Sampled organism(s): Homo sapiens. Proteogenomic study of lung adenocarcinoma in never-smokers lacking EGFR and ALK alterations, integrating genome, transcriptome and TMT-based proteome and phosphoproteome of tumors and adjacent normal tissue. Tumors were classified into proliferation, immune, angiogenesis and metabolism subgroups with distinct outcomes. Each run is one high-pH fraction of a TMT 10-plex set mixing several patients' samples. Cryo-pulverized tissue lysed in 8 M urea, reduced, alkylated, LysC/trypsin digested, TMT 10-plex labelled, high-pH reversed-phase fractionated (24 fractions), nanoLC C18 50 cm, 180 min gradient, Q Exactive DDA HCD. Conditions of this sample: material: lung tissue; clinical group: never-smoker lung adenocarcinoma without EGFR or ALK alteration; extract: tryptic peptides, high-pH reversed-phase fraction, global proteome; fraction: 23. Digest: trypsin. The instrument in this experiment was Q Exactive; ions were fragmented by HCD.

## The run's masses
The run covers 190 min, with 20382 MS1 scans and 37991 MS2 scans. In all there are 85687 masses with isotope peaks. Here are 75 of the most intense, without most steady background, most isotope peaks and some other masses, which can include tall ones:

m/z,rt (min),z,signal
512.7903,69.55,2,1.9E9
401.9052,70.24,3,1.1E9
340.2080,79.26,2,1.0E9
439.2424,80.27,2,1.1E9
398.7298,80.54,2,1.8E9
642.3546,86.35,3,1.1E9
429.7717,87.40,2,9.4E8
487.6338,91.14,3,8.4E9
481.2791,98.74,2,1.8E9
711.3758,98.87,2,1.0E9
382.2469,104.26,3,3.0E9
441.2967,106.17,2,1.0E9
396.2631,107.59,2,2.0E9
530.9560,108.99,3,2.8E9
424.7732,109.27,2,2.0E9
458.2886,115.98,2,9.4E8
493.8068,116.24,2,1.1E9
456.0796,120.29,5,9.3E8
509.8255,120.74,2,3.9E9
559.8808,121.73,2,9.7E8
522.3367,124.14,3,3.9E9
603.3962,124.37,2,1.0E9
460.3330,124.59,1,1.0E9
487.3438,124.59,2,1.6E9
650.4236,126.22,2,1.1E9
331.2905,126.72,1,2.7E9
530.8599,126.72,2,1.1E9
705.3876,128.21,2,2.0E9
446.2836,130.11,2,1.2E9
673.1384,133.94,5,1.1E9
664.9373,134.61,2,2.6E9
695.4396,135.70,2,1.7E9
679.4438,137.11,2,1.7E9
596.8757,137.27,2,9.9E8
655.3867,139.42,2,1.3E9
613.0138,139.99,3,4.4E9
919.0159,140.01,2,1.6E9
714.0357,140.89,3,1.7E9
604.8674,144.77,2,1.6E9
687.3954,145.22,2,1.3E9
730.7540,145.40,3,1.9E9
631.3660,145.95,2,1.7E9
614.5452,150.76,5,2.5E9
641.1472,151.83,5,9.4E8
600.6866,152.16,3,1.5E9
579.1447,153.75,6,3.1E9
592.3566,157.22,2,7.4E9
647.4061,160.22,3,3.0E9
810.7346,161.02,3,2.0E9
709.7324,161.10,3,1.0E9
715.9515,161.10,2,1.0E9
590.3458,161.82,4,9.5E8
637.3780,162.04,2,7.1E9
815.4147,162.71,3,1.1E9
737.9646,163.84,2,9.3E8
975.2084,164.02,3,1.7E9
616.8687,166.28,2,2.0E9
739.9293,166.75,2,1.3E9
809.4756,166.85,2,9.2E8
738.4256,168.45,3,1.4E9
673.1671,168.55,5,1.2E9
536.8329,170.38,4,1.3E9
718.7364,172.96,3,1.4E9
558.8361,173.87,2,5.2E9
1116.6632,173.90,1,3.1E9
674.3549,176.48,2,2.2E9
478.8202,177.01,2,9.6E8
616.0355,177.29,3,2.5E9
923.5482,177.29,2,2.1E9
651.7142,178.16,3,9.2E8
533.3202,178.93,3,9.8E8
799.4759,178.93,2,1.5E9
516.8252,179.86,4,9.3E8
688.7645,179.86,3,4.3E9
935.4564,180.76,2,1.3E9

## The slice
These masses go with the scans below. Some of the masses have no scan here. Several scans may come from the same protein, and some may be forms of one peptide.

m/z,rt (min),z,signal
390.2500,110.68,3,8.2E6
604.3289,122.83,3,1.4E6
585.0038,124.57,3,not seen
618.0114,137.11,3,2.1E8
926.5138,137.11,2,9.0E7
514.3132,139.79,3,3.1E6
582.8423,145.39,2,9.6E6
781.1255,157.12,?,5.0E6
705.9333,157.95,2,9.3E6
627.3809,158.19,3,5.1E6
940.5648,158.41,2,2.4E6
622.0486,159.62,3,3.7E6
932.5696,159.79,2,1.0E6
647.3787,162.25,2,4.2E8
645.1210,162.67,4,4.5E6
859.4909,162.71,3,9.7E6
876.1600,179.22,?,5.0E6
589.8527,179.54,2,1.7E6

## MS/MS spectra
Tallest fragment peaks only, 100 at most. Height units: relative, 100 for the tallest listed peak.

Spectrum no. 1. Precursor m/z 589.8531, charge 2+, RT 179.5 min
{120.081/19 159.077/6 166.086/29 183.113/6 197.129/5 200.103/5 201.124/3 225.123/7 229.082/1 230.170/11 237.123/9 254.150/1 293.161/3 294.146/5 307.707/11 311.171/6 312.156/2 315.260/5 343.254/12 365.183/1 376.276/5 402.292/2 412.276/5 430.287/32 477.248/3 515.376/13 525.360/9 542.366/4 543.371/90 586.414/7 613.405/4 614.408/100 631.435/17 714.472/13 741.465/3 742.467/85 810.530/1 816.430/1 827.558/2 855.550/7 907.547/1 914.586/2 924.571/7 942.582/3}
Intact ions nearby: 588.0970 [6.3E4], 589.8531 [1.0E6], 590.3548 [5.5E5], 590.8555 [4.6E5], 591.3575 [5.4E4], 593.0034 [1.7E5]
Labelled peaks: imm F at 120.08, SA internal at 159.08, y1 at 166.09, SL-H2O internal at 183.11, AQ internal at 200.10, SL internal at 201.12, intact tag at 230.17, y2 at 237.12, a1 at 315.26, b1 at 343.25, a2 at 402.29, b2-H2O at 412.28, b2 at 430.29, a3 at 515.38, b3-H2O at 525.36, b3 at 543.37, a4 at 586.41, b4 at 614.41, a5 at 714.47, b5 at 742.47, a6 at 827.56, b6 at 855.55, a7 at 914.59, b7-H2O at 924.57, b7 at 942.58
Assignment: (+229.16)-LSLAQLSAF
Confidence: secure, 99%
Protein: Leukocyte receptor cluster member 8 (LENG8, Q96PV6)

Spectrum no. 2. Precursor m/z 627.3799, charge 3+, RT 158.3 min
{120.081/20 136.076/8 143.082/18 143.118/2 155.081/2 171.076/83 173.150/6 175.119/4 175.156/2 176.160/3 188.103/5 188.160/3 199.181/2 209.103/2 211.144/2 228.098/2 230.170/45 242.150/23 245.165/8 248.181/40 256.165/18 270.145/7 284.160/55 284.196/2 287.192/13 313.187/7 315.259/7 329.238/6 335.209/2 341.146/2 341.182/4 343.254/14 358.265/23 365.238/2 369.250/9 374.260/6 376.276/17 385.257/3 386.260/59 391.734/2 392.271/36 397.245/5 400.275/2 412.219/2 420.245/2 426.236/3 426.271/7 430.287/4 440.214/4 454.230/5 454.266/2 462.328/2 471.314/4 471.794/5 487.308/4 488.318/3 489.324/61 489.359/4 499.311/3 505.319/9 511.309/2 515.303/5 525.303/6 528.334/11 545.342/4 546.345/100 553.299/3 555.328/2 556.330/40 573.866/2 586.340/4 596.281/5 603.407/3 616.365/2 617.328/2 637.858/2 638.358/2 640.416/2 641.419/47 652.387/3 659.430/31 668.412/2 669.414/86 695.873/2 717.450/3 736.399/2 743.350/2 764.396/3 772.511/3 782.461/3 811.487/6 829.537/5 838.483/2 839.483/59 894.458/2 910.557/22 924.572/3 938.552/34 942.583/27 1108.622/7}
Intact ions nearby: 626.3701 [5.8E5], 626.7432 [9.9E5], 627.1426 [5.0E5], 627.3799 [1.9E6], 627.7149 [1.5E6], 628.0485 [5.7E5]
Labelled peaks: P(+15.99)G-CO internal at 143.08, P(+15.99)G internal at 171.08, intact tag at 230.17, y2 2+ at 245.17, VP(+15.99)G internal at 270.15, P(+15.99)GL internal at 284.16, GLL internal at 284.20, b1 at 287.19, GLP(+15.99)G internal at 341.18, a2 at 358.27, y1 at 376.28, b2 at 386.26, P(+15.99)GLL internal at 397.25, P(+15.99)GVP(+15.99)G internal at 440.21, P(+15.99)GLP(+15.99)G internal at 454.23, P(+15.99)GLLG internal at 454.27, a3 at 471.31, y7 2+ at 471.79, y2 at 489.32, b3 at 499.31, y3-H2O at 528.33, y3 at 546.35, P(+15.99)GLP(+15.99)GV internal at 553.30, b4 at 556.33, y4-H2O at 641.42, y4 at 659.43, b5 at 669.41, y5 at 772.51, b6 at 782.46, a7 at 811.49, y6 at 829.54, b7 at 839.48, a8 at 910.56, b8 at 938.55, y7 at 942.58, b10 at 1108.62
Assignment: (+229.16)-GVP(+15.99)GLP(+15.99)GVP(+15.99)GLLGP(+15.99)K(+229.16)
Confidence: probable, 90%
Protein: Collagen alpha-1(VIII) chain (COL8A1, P27658)

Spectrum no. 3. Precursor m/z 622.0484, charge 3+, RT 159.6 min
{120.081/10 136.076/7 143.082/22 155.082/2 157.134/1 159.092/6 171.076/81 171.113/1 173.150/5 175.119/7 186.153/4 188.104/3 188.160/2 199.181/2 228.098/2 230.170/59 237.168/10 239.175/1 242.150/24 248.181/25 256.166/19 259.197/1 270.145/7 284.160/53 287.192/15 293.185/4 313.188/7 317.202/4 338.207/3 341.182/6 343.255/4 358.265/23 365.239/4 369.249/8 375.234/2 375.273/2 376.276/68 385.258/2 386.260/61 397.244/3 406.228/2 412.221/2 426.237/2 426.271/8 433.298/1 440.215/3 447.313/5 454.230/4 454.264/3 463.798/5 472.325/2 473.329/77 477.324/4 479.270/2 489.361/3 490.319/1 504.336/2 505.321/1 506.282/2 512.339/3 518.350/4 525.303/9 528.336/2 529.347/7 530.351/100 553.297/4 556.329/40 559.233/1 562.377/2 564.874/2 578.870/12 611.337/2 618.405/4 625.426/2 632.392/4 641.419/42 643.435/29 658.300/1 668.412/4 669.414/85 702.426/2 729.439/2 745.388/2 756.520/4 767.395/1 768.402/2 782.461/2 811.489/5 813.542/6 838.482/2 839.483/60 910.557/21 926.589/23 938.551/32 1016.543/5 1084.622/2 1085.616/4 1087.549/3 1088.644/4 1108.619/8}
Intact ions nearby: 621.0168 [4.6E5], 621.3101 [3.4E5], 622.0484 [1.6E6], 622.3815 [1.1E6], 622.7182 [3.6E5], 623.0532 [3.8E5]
Compared with scan 2, this peptide measures about 15.99 Da lighter. The peaks in common include that scan's b2, b4, b5, b6, b7, b8, b10 and y1. Shifted by that mass, divided by the ion's charge: that scan's y2 to 473.33, y2 2+ to 237.17, y3 to 530.35, y4 to 643.44, y5 to 756.52.
Labelled peaks: P(+15.99)G-CO internal at 143.08, GP internal at 155.08, P(+15.99)G internal at 171.08, GL internal at 171.11, intact tag at 230.17, y2 2+ at 237.17, a1 at 259.20, VP(+15.99)G internal at 270.15, P(+15.99)GL internal at 284.16, b1 at 287.19, GLP(+15.99)G internal at 341.18, a2 at 358.27, y1 at 376.28, b2 at 386.26, P(+15.99)GLL internal at 397.24, P(+15.99)GVP(+15.99)G internal at 440.22, P(+15.99)GLP(+15.99)G internal at 454.23, P(+15.99)GLLG internal at 454.26, y7 2+ at 463.80, y2 at 473.33, y3-H2O at 512.34, a4 at 528.34, y3 at 530.35, P(+15.99)GLP(+15.99)GV internal at 553.30, b4 at 556.33, y4-H2O at 625.43, a5 at 641.42, y4 at 643.44, b5 at 669.41, y5 at 756.52, b6 at 782.46, a7 at 811.49, y6 at 813.54, b7 at 839.48, a8 at 910.56, y7 at 926.59, b8 at 938.55, b10 at 1108.62
Assignment: (+229.16)-GVP(+15.99)GLP(+15.99)GVP(+15.99)GLLGPK(+229.16)
Confidence: favoured, 75%
Protein: Collagen alpha-1(VIII) chain (COL8A1, P27658), if the peptide is right

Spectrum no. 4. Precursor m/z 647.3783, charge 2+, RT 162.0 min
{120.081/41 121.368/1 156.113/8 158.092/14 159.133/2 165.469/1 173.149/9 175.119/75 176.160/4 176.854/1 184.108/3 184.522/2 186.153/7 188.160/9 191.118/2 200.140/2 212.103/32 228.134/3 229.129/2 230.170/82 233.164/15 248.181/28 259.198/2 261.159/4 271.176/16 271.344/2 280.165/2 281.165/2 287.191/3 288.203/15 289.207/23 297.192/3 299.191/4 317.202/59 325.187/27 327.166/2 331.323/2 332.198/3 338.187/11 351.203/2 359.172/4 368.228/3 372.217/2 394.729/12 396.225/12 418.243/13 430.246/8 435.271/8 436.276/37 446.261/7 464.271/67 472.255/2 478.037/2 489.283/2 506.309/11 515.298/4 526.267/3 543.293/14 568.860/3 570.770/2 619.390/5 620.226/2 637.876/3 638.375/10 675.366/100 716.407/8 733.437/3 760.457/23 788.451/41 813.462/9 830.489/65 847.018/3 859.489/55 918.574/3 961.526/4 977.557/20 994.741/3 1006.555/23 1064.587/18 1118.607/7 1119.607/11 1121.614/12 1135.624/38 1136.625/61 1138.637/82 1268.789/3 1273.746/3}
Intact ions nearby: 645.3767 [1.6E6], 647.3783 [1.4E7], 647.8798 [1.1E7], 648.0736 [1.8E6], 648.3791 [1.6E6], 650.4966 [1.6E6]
Labelled peaks: imm F at 120.08, y1-NH3 at 158.09, y1 at 175.12, PN-CO internal at 184.11, NL-CO internal at 200.14, PN internal at 212.10, NL internal at 228.13, intact tag at 230.17, FI-CO internal at 233.16, FI internal at 261.16, y2-NH3 at 271.18, y2 at 288.20, a1 at 289.21, b1 at 317.20, PNL internal at 325.19, LAF internal at 332.20, FPN internal at 359.17, PNLA internal at 396.23, y3-NH3 at 418.24, y3 at 435.27, a2 at 436.28, b2-H2O at 446.26, b2 at 464.27, FPNL internal at 472.26, y8 2+ at 489.28, y4 at 506.31, PNLAF internal at 543.29, y5 at 619.39, precursor-H2O 2+ at 638.38, b4 at 675.37, y6-NH3 at 716.41, y6 at 733.44, a5 at 760.46, b5 at 788.45, y7-NH3 at 813.46, y7 at 830.49, b6 at 859.49, y8 at 977.56, b7 at 1006.56
Assignment: (+229.16)-SFPNLAFIR
Confidence: secure, 99%
Protein: Prolargin (PRELP, P51888)

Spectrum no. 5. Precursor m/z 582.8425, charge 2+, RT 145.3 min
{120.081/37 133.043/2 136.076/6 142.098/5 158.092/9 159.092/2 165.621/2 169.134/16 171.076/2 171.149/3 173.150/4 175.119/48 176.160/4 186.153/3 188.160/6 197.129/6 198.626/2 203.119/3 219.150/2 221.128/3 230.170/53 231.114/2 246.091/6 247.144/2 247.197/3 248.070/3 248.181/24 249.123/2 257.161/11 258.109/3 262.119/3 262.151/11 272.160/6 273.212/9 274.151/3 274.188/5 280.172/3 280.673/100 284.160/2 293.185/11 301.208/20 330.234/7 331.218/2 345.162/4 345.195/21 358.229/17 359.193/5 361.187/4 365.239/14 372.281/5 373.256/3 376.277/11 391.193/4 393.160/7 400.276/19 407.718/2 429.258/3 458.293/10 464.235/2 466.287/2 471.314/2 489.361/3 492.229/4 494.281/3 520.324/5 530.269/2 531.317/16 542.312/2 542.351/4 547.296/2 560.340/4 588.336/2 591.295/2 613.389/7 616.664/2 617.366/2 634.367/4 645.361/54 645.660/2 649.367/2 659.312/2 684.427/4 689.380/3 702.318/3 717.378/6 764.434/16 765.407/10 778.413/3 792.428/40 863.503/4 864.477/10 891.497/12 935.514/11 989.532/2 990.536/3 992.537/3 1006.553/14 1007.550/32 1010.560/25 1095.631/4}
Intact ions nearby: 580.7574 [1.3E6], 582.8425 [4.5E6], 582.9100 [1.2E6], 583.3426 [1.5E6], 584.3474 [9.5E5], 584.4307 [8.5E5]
Labelled peaks: imm F at 120.08, y1-NH3 at 158.09, y1 at 175.12, intact tag at 230.17, y2-NH3 at 257.16, a1 at 273.21, y2 at 274.19, b1 at 301.21, VMN internal at 345.16, NFV internal at 361.19, a2 at 372.28, y3 at 373.26, MNF internal at 393.16, b2 at 400.28, VMNF internal at 492.23, y4 at 520.32, b3 at 531.32, a4 at 617.37, y5 at 634.37, b4 at 645.36, a5 at 764.43, y6 at 765.41, b5 at 792.43, a6 at 863.50, y7 at 864.48, b6 at 891.50
Assignment: (+229.16)-AVMNFVVR
Confidence: secure, 99%
Protein: Multifunctional procollagen lysine hydroxylase and glycosyltransferase LH3 (PLOD3, O60568)

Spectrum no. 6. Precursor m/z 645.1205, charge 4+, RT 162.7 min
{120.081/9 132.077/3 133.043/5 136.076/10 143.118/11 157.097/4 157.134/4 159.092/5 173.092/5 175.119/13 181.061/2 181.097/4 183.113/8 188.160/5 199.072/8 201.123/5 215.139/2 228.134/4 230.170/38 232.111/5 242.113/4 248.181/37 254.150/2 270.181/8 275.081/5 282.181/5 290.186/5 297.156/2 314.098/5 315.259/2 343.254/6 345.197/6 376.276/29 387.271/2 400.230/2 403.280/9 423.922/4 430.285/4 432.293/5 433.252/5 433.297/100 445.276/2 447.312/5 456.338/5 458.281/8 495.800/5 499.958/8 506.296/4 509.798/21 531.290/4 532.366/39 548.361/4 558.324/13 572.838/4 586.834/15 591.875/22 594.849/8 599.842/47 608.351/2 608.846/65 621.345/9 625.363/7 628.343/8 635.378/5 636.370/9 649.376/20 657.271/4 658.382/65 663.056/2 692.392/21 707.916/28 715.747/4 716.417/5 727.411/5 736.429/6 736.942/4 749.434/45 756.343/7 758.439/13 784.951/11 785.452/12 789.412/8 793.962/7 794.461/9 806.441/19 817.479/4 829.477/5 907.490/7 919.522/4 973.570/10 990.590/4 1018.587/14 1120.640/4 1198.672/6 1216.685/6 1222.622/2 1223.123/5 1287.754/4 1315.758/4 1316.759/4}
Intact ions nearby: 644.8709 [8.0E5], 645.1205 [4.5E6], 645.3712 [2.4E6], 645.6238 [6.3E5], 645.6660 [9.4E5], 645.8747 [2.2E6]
Labelled peaks: imm F at 120.08, imm C(cam) at 133.04, VG internal at 157.10, TA internal at 173.09, TV-H2O internal at 183.11, TV internal at 201.12, LN internal at 228.13, intact tag at 230.17, VLG internal at 270.18, NC(+57.02) internal at 275.08, y1 at 376.28, y2 at 433.30, b6 2+ at 445.28, b7 2+ at 509.80, y3 at 532.37, b8 2+ at 558.32, b9-H2O 2+ at 599.84, b9 2+ at 608.85, b10-H2O 2+ at 649.38, b10 2+ at 658.38, y4 at 692.39, b11 2+ at 707.92, b12-H2O 2+ at 749.43, b12 2+ at 758.44, b13-H2O 2+ at 784.95, b13-NH3 2+ at 785.45, y5-NH3 at 789.41, b13 2+ at 793.96, b13 2+ isotope at 794.46, y5 at 806.44, b14 2+ at 829.48, y6 at 919.52, a7 at 990.59, b7 at 1018.59, b9-H2O at 1198.67, b9 at 1216.69, a10 at 1287.75, b10 at 1315.76, b10 isotope at 1316.76
Assignment: (+229.16)-RVLGFSEPTVVTAALNC(+57.02)VGK(+229.16) via the M+1 peak
Confidence: secure, 99%
Protein: U4/U6 small nuclear ribonucleoprotein Prp3 (PRPF3, O43395)

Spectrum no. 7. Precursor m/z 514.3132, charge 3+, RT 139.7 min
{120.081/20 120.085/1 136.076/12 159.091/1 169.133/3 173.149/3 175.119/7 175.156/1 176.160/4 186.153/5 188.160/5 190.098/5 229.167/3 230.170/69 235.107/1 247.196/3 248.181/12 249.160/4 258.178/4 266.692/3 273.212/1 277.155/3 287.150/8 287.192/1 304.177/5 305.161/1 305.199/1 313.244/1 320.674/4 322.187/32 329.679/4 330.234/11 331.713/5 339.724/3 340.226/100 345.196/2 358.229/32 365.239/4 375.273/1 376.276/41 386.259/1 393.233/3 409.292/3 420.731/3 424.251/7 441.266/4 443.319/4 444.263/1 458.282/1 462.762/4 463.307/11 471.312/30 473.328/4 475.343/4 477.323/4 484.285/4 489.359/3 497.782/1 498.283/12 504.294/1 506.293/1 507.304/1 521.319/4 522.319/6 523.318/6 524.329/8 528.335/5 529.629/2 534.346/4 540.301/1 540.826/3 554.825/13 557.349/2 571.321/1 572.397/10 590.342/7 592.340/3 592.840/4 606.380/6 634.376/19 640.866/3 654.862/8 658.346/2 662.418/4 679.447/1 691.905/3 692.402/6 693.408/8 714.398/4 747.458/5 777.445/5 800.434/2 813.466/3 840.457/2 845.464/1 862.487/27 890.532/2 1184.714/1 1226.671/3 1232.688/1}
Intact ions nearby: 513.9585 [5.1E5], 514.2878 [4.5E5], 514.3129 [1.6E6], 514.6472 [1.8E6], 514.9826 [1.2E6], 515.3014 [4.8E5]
Labelled peaks: imm F at 120.08, imm Y at 136.08, intact tag at 230.17, LY-CO internal at 249.16, y2-NH3 2+ at 258.18, y2 2+ at 266.69, LY internal at 277.16, FR internal at 304.18, a1 at 330.23, y3-NH3 2+ at 331.71, y3 2+ at 340.23, b1 at 358.23, y1 at 376.28, a2 at 443.32, b2 at 471.31, a3 at 606.38, b3 at 634.38, y3-NH3 at 662.42, y3 at 679.45, b4 at 747.46, y4-NH3 at 777.45, b5-NH3 at 845.46, b5 at 862.49, y5-NH3 at 890.53
Assignment: (+229.16)-QLYIDFRK(+229.16)
Confidence: probable, 90%
Protein: Transforming growth factor beta-1 proprotein (TGFB1, P01137)

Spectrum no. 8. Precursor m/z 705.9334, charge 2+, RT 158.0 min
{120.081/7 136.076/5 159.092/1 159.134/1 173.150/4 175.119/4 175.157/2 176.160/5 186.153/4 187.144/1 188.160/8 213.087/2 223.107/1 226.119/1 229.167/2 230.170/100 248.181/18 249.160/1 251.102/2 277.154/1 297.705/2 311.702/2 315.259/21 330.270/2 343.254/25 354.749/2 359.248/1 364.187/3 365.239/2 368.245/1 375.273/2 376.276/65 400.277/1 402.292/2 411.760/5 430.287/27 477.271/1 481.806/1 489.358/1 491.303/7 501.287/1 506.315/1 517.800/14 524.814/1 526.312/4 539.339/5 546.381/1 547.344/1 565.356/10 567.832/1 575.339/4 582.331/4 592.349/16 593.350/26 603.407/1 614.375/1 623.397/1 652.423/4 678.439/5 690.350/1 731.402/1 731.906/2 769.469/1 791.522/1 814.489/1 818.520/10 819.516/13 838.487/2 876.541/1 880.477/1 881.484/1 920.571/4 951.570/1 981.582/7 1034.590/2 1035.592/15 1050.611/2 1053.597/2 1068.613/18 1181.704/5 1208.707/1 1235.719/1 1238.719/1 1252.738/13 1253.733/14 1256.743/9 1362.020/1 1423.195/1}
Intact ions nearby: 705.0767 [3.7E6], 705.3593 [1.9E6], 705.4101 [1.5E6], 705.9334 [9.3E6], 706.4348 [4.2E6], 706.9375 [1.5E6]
Labelled peaks: imm Y at 136.08, SY-CO internal at 223.11, intact tag at 230.17, YL-CO internal at 249.16, SY internal at 251.10, YL internal at 277.15, a1 at 315.26, b1 at 343.25, y1-NH3 at 359.25, SYL internal at 364.19, y1 at 376.28, a2 at 402.29, b2 at 430.29, SYLL internal at 477.27, y2 at 491.30, a3 at 565.36, b3-H2O at 575.34, y3 at 592.35, b3 at 593.35, a5 at 791.52, y5 at 818.52, b5 at 819.52, b6 at 920.57, y6 at 981.58, b7 at 1035.59, y7-H2O at 1050.61, y7 at 1068.61
Assignment: (+229.16)-ISYLLTDK(+229.16)
Confidence: secure, 99%
Protein: Probable phospholipid-transporting ATPase IIA (ATP9A, O75110)

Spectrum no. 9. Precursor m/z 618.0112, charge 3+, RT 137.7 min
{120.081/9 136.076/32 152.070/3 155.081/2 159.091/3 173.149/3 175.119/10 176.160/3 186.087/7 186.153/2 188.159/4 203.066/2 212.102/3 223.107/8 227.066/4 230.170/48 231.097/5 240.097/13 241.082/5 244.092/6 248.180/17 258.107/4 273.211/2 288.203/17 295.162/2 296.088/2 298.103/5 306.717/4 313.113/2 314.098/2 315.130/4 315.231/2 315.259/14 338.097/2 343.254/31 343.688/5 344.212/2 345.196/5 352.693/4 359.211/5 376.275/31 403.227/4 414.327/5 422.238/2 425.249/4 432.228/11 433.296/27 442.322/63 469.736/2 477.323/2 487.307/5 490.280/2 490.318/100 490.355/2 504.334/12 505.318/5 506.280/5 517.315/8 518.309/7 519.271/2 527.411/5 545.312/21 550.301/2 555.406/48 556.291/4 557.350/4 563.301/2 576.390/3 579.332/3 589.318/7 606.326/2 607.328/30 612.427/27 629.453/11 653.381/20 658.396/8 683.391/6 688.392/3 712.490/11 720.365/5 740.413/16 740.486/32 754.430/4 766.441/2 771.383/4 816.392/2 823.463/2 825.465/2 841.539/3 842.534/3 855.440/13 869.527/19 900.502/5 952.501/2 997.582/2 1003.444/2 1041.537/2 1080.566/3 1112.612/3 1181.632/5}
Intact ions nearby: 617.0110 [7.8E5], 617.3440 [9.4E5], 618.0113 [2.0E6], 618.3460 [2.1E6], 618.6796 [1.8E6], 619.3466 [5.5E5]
Labelled peaks: imm Y at 136.08, GQ internal at 186.09, DS internal at 203.07, intact tag at 230.17, QE-H2O internal at 240.10, QD internal at 244.09, QE internal at 258.11, GQE internal at 315.13, a1 at 315.26, b1 at 343.25, y1 at 376.28, a2 at 414.33, y2 at 433.30, b2 at 442.32, y3 at 490.32, a3 at 527.41, b3 at 555.41, b4 at 612.43, y4 at 653.38, a5 at 712.49, y5 at 740.41, b5 at 740.49, a6 at 841.54, y6 at 855.44, b6 at 869.53, b7 at 997.58, b8 at 1112.61, b9-H2O at 1181.63
Assignment: (+229.16)-IVLGQEQDSYGGK(+229.16)
Confidence: secure, 99%
Protein: Serum amyloid P-component (APCS, P02743)

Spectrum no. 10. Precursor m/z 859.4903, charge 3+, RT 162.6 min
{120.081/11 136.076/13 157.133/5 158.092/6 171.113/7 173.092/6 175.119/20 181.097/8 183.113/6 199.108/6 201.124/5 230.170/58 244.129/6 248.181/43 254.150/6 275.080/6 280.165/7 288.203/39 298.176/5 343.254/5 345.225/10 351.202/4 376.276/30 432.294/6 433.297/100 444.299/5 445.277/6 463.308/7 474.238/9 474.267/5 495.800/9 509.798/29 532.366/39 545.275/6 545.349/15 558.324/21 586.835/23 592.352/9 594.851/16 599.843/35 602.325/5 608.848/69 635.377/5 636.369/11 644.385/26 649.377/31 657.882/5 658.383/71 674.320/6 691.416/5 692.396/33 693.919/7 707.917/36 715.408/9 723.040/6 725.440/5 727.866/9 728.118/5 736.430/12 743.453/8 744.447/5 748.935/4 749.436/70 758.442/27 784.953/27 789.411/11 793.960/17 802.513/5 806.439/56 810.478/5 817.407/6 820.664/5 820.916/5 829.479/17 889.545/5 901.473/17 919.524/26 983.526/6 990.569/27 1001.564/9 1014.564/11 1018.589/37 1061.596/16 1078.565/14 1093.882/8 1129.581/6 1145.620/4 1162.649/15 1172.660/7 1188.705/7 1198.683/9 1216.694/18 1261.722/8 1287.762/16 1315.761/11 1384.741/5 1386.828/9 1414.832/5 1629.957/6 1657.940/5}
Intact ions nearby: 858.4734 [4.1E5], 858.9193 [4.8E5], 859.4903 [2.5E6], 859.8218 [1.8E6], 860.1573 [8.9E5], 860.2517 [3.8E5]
Labelled peaks: imm F at 120.08, LG internal at 171.11, TA internal at 173.09, PT-H2O internal at 181.10, TV-H2O internal at 183.11, PT internal at 199.11, TV internal at 201.12, intact tag at 230.17, TAA internal at 244.13, NC(+57.02) internal at 275.08, PTV-H2O internal at 280.17, PTV internal at 298.18, y1 at 376.28, y2 at 433.30, b6 2+ at 445.28, b7 2+ at 509.80, y3 at 532.37, b8 2+ at 558.32, b9-H2O 2+ at 599.84, b9 2+ at 608.85, b10-H2O 2+ at 649.38, b10 2+ at 658.38, y4 at 692.40, b11 2+ at 707.92, b12-H2O 2+ at 749.44, b12 2+ at 758.44, b13-H2O 2+ at 784.95, y5-NH3 at 789.41, b13 2+ at 793.96, b5 at 802.51, y5 at 806.44, b14 2+ at 829.48, b6 at 889.55, y6 at 919.52, y7 at 990.57, b7-NH3 at 1001.56, b7 at 1018.59, y8 at 1061.60, y9-NH3 at 1145.62, y9 at 1162.65, b9-H2O at 1198.68, b9 at 1216.69, y10 at 1261.72, a10 at 1287.76, b10 at 1315.76, a11 at 1386.83, b11 at 1414.83, a14 at 1629.96, b14 at 1657.94
Assignment: (+229.16)-RVLGFSEPTVVTAALNC(+57.02)VGK(+229.16)
Confidence: secure, 99%
Protein: U4/U6 small nuclear ribonucleoprotein Prp3 (PRPF3, O43395)

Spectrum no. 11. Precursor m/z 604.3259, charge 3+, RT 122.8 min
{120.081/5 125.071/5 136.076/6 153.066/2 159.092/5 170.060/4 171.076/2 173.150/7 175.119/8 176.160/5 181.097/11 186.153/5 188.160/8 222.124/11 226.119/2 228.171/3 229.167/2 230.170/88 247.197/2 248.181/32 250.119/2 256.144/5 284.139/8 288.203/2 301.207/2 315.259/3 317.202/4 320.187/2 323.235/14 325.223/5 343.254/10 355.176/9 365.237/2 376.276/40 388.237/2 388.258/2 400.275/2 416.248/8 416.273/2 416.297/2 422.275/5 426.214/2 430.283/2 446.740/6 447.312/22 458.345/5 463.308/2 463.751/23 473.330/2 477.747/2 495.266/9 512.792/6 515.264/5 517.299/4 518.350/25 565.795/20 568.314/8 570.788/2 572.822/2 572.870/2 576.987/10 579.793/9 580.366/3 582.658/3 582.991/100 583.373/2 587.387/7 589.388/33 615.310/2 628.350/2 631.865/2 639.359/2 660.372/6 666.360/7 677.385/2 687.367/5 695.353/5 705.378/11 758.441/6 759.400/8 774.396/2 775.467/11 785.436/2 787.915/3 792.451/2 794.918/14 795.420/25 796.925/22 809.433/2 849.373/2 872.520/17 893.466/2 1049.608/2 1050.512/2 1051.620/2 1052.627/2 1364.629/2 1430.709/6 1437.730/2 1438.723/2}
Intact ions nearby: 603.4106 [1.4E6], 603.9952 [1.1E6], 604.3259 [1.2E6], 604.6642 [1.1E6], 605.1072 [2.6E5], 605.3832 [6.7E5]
Labelled peaks: imm W at 159.09, intact tag at 230.17, PWA internal at 355.18, y1 at 376.28, y5 2+ at 388.24, a1 at 388.26, b1 at 416.25, PWAA internal at 426.21, y2-NH3 at 430.28, y2 at 447.31, b2 at 517.30, y3 at 518.35, precursor-CH4SO 3+ at 582.99, y4 at 589.39, a4 at 677.39, b4-H2O at 687.37, b4 at 705.38, y5-NH3 at 758.44, b5-H2O at 774.40, y5 at 775.47, y6 at 872.52
Assignment: (+229.16)-WTSTSM(+15.99)PWAAAK(+229.16)
Confidence: secure, 99%
Protein: Isoaspartyl peptidase/L-asparaginase (ASRGL1, Q7L266)

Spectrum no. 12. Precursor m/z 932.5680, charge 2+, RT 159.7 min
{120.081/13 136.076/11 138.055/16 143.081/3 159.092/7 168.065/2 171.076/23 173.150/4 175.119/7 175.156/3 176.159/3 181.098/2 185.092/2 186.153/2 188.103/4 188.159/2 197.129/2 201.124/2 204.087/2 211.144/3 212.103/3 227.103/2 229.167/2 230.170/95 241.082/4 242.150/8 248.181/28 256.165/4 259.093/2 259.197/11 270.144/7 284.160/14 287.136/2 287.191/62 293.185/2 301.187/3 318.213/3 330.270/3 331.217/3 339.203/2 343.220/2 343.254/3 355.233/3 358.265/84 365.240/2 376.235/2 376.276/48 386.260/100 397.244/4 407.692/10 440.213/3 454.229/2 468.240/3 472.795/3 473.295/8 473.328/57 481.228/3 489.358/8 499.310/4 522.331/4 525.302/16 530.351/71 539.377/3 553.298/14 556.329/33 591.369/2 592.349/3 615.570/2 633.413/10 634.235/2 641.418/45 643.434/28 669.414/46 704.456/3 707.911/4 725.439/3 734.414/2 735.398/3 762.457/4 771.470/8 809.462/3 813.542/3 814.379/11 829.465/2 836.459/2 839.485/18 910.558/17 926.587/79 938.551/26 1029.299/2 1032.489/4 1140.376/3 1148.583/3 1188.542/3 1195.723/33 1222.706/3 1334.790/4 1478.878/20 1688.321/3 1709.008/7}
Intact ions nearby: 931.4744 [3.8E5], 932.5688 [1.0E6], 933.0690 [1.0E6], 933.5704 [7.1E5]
Compared with scan 2, the neutral mass is about 16.00 Da lighter. The peaks in common include that scan's b1, b2, b3, b4, b5, b7, b8 and y1. Shifted by that mass: that scan's y2 to 473.33, y3 to 530.35, y4 to 643.43, y6 to 813.54, y7 to 926.59.
Labelled peaks: P(+15.99)G-CO internal at 143.08, P(+15.99)G internal at 171.08, intact tag at 230.17, a1 at 259.20, VP(+15.99)G internal at 270.14, P(+15.99)GL internal at 284.16, b1 at 287.19, a2 at 358.27, y1 at 376.28, b2 at 386.26, P(+15.99)GLL internal at 397.24, P(+15.99)GVP(+15.99)G internal at 440.21, P(+15.99)GLP(+15.99)G internal at 454.23, y2 at 473.33, b3 at 499.31, y3 at 530.35, P(+15.99)GLP(+15.99)GV internal at 553.30, b4 at 556.33, a5 at 641.42, y4 at 643.43, b5 at 669.41, y6 at 813.54, b7 at 839.49, a8 at 910.56, y7 at 926.59, b8 at 938.55, y10 at 1195.72, b12 at 1334.79, y13 at 1478.88
Assignment: (+229.16)-GVP(+15.99)GLP(+15.99)GVP(+15.99)GLLGPK(+229.16)
Confidence: favoured, 75%
Protein: Collagen alpha-1(VIII) chain (COL8A1, P27658), if the peptide is right

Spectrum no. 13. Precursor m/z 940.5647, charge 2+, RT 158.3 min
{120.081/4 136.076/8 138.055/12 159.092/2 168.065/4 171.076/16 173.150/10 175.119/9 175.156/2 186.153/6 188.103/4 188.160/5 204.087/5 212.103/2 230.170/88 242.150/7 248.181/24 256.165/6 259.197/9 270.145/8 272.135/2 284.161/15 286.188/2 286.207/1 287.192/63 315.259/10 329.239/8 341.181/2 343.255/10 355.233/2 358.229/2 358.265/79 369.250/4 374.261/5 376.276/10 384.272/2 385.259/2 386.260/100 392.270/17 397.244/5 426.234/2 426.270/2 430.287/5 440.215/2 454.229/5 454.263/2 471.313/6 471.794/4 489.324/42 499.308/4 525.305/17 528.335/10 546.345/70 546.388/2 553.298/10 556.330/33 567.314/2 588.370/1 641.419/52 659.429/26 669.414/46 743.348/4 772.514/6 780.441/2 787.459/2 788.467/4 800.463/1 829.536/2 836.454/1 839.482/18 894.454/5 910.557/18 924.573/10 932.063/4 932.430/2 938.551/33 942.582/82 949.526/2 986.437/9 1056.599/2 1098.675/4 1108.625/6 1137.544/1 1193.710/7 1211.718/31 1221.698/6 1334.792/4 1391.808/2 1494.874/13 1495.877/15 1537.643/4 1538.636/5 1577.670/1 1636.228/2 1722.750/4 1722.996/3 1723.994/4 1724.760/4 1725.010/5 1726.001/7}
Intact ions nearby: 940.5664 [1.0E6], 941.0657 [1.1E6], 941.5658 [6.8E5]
The same neutral mass as scan 2, at another charge and at about the same time. Shared peaks include that scan's y1, y2, y3, y4, y5, y6, y7 and y7 2+.
Labelled peaks: P(+15.99)G internal at 171.08, intact tag at 230.17, a1 at 259.20, VP(+15.99)G internal at 270.15, P(+15.99)GL internal at 284.16, b1 at 287.19, GLP(+15.99)G internal at 341.18, a2 at 358.27, y1 at 376.28, b2 at 386.26, P(+15.99)GLL internal at 397.24, P(+15.99)GVP(+15.99)G internal at 440.22, P(+15.99)GLP(+15.99)G internal at 454.23, P(+15.99)GLLG internal at 454.26, a3 at 471.31, y7 2+ at 471.79, y2 at 489.32, b3 at 499.31, y3-H2O at 528.34, y3 at 546.35, P(+15.99)GLP(+15.99)GV internal at 553.30, b4 at 556.33, P(+15.99)GLLGP(+15.99) internal at 567.31, y4-H2O at 641.42, y4 at 659.43, b5 at 669.41, y5 at 772.51, y6 at 829.54, b7 at 839.48, a8 at 910.56, b8 at 938.55, y7 at 942.58, y9 at 1098.68, b10 at 1108.63, a11 at 1193.71, y10 at 1211.72, b11 at 1221.70, b12 at 1334.79, b13 at 1391.81, y13 at 1494.87, y13 isotope at 1495.88
Assignment: (+229.16)-GVP(+15.99)GLP(+15.99)GVP(+15.99)GLLGP(+15.99)K(+229.16)
Confidence: probable, 90%
Protein: Collagen alpha-1(VIII) chain (COL8A1, P27658)

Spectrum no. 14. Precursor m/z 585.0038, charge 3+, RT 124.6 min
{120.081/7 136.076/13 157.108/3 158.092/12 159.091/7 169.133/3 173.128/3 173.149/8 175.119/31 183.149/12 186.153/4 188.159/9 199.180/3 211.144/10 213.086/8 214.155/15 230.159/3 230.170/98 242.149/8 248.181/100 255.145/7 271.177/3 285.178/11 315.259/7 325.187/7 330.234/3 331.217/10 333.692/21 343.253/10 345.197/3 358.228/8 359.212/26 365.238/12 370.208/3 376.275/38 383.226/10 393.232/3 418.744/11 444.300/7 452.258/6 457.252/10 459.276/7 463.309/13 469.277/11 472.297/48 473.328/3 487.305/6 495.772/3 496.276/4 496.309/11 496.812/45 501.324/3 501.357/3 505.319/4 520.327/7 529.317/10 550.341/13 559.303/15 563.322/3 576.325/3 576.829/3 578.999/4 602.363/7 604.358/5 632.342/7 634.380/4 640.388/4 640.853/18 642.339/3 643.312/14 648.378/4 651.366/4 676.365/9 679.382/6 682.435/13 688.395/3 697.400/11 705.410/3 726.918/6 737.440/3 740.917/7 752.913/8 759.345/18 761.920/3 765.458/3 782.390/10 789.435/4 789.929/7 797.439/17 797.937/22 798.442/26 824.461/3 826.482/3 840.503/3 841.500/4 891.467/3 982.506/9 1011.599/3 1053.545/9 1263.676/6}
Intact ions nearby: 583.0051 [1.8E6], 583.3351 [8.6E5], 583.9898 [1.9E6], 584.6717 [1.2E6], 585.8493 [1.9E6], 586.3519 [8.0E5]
Labelled peaks: y1-H2O at 157.11, y1-NH3 at 158.09, y1 at 175.12, intact tag at 230.17, y2-NH3 at 255.15, a1 at 331.22, b1 at 359.21, a2 at 444.30, y4 at 457.25, b2 at 472.30, precursor-NH3 3+ at 579.00, y12-NH3 2+ at 632.34, y12 2+ at 640.85, y6 at 643.31, b10 2+ at 648.38, b4 at 682.44, y13-H2O 2+ at 688.40, y13 2+ at 697.40, b12 2+ at 740.92, y7-NH3 at 782.39, b6 at 840.50, b6 isotope at 841.50, y9-NH3 at 982.51, y10-NH3 at 1053.55, y12-NH3 at 1263.68
Assignment: (+229.16)-EIPLASLRGEQGPR via the M+1 peak
Confidence: secure, 99%
Protein: Collagen alpha-1(VIII) chain (COL8A1, P27658)

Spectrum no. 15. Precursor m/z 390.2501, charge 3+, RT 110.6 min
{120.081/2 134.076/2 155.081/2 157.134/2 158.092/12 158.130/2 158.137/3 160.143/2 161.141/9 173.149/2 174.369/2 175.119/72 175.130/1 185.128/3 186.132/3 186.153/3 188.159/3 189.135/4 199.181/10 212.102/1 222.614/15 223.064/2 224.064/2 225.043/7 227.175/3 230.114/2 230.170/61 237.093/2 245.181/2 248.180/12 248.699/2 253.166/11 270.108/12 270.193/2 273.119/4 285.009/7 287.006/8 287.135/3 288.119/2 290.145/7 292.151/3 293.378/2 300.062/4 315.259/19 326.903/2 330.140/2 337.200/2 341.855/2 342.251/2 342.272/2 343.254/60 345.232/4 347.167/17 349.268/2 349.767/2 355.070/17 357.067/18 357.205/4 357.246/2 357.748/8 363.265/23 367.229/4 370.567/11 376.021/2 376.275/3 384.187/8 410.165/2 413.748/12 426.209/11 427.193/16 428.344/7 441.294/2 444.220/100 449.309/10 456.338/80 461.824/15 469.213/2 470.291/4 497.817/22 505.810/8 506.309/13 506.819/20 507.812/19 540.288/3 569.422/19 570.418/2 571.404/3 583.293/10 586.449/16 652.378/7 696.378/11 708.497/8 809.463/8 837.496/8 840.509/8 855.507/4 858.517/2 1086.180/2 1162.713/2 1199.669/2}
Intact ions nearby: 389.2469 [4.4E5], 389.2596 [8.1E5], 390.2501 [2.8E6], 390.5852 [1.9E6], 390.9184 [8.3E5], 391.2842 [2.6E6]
Labelled peaks: PG internal at 155.08, y1-NH3 at 158.09, y1 at 175.12, LL-CO internal at 199.18, y4 2+ at 222.61, LL internal at 227.18, intact tag at 230.17, PGD internal at 270.11, LR internal at 270.19, y2-NH3 at 273.12, y2 at 290.15, y5-NH3 2+ at 292.15, a1 at 315.26, y3-NH3 at 330.14, b1 at 343.25, y3 at 347.17, y6 2+ at 357.21, b4 2+ at 363.27, y7 2+ at 413.75, y4-H2O at 426.21, y4-NH3 at 427.19, a2 at 428.34, y4 at 444.22, b2 at 456.34, b7 2+ at 497.82, b3 at 569.42, y5-NH3 at 583.29, y6-NH3 at 696.38, b4-NH3 at 708.50, y7-NH3 at 809.46
Assignment: (+229.16)-LLLRPGDR
Confidence: secure, 99%
Protein: Collagen alpha-1(VIII) chain (COL8A1, P27658)

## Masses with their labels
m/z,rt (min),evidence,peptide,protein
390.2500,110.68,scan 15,(+229.16)-LLLRPGDR,COL8A1
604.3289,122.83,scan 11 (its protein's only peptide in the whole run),(+229.16)-WTSTSM(+15.99)PWAAAK(+229.16),ASRGL1 (rests on one peptide)
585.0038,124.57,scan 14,(+229.16)-EIPLASLRGEQGPR via the M+1 peak,COL8A1
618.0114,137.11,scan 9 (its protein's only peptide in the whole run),(+229.16)-IVLGQEQDSYGGK(+229.16),APCS (rests on one peptide)
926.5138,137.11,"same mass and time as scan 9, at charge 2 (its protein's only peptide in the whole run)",(+229.16)-IVLGQEQDSYGGK(+229.16),APCS (rests on one peptide)
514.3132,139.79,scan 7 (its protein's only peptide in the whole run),(+229.16)-QLYIDFRK(+229.16),TGFB1 (rests on one peptide)
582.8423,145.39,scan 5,(+229.16)-AVMNFVVR,PLOD3
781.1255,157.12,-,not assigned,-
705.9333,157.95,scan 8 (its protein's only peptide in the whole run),(+229.16)-ISYLLTDK(+229.16),ATP9A (rests on one peptide)
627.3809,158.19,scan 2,(+229.16)-GVP(+15.99)GLP(+15.99)GVP(+15.99)GLLGP(+15.99)K(+229.16),COL8A1
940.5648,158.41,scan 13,(+229.16)-GVP(+15.99)GLP(+15.99)GVP(+15.99)GLLGP(+15.99)K(+229.16),COL8A1
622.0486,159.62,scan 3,(+229.16)-GVP(+15.99)GLP(+15.99)GVP(+15.99)GLLGPK(+229.16) (uncertain),"COL8A1, if the peptide is right"
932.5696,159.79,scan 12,(+229.16)-GVP(+15.99)GLP(+15.99)GVP(+15.99)GLLGPK(+229.16) (uncertain),"COL8A1, if the peptide is right"
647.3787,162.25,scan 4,(+229.16)-SFPNLAFIR,PRELP
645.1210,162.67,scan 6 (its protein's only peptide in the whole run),(+229.16)-RVLGFSEPTVVTAALNC(+57.02)VGK(+229.16) via the M+1 peak,PRPF3 (rests on one peptide)
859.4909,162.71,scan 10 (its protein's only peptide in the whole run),(+229.16)-RVLGFSEPTVVTAALNC(+57.02)VGK(+229.16),PRPF3 (rests on one peptide)
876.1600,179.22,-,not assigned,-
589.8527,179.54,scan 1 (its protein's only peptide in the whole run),(+229.16)-LSLAQLSAF,LENG8 (rests on one peptide)

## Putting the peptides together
- Scans 2, 13, 14 and 15: 3 peptides of Collagen alpha-1(VIII) chain (COL8A1, P27658). These scans cover residues 110-123, 468-482 and 706-713 of its 744 residues. Scans 3 and 12 may belong here too.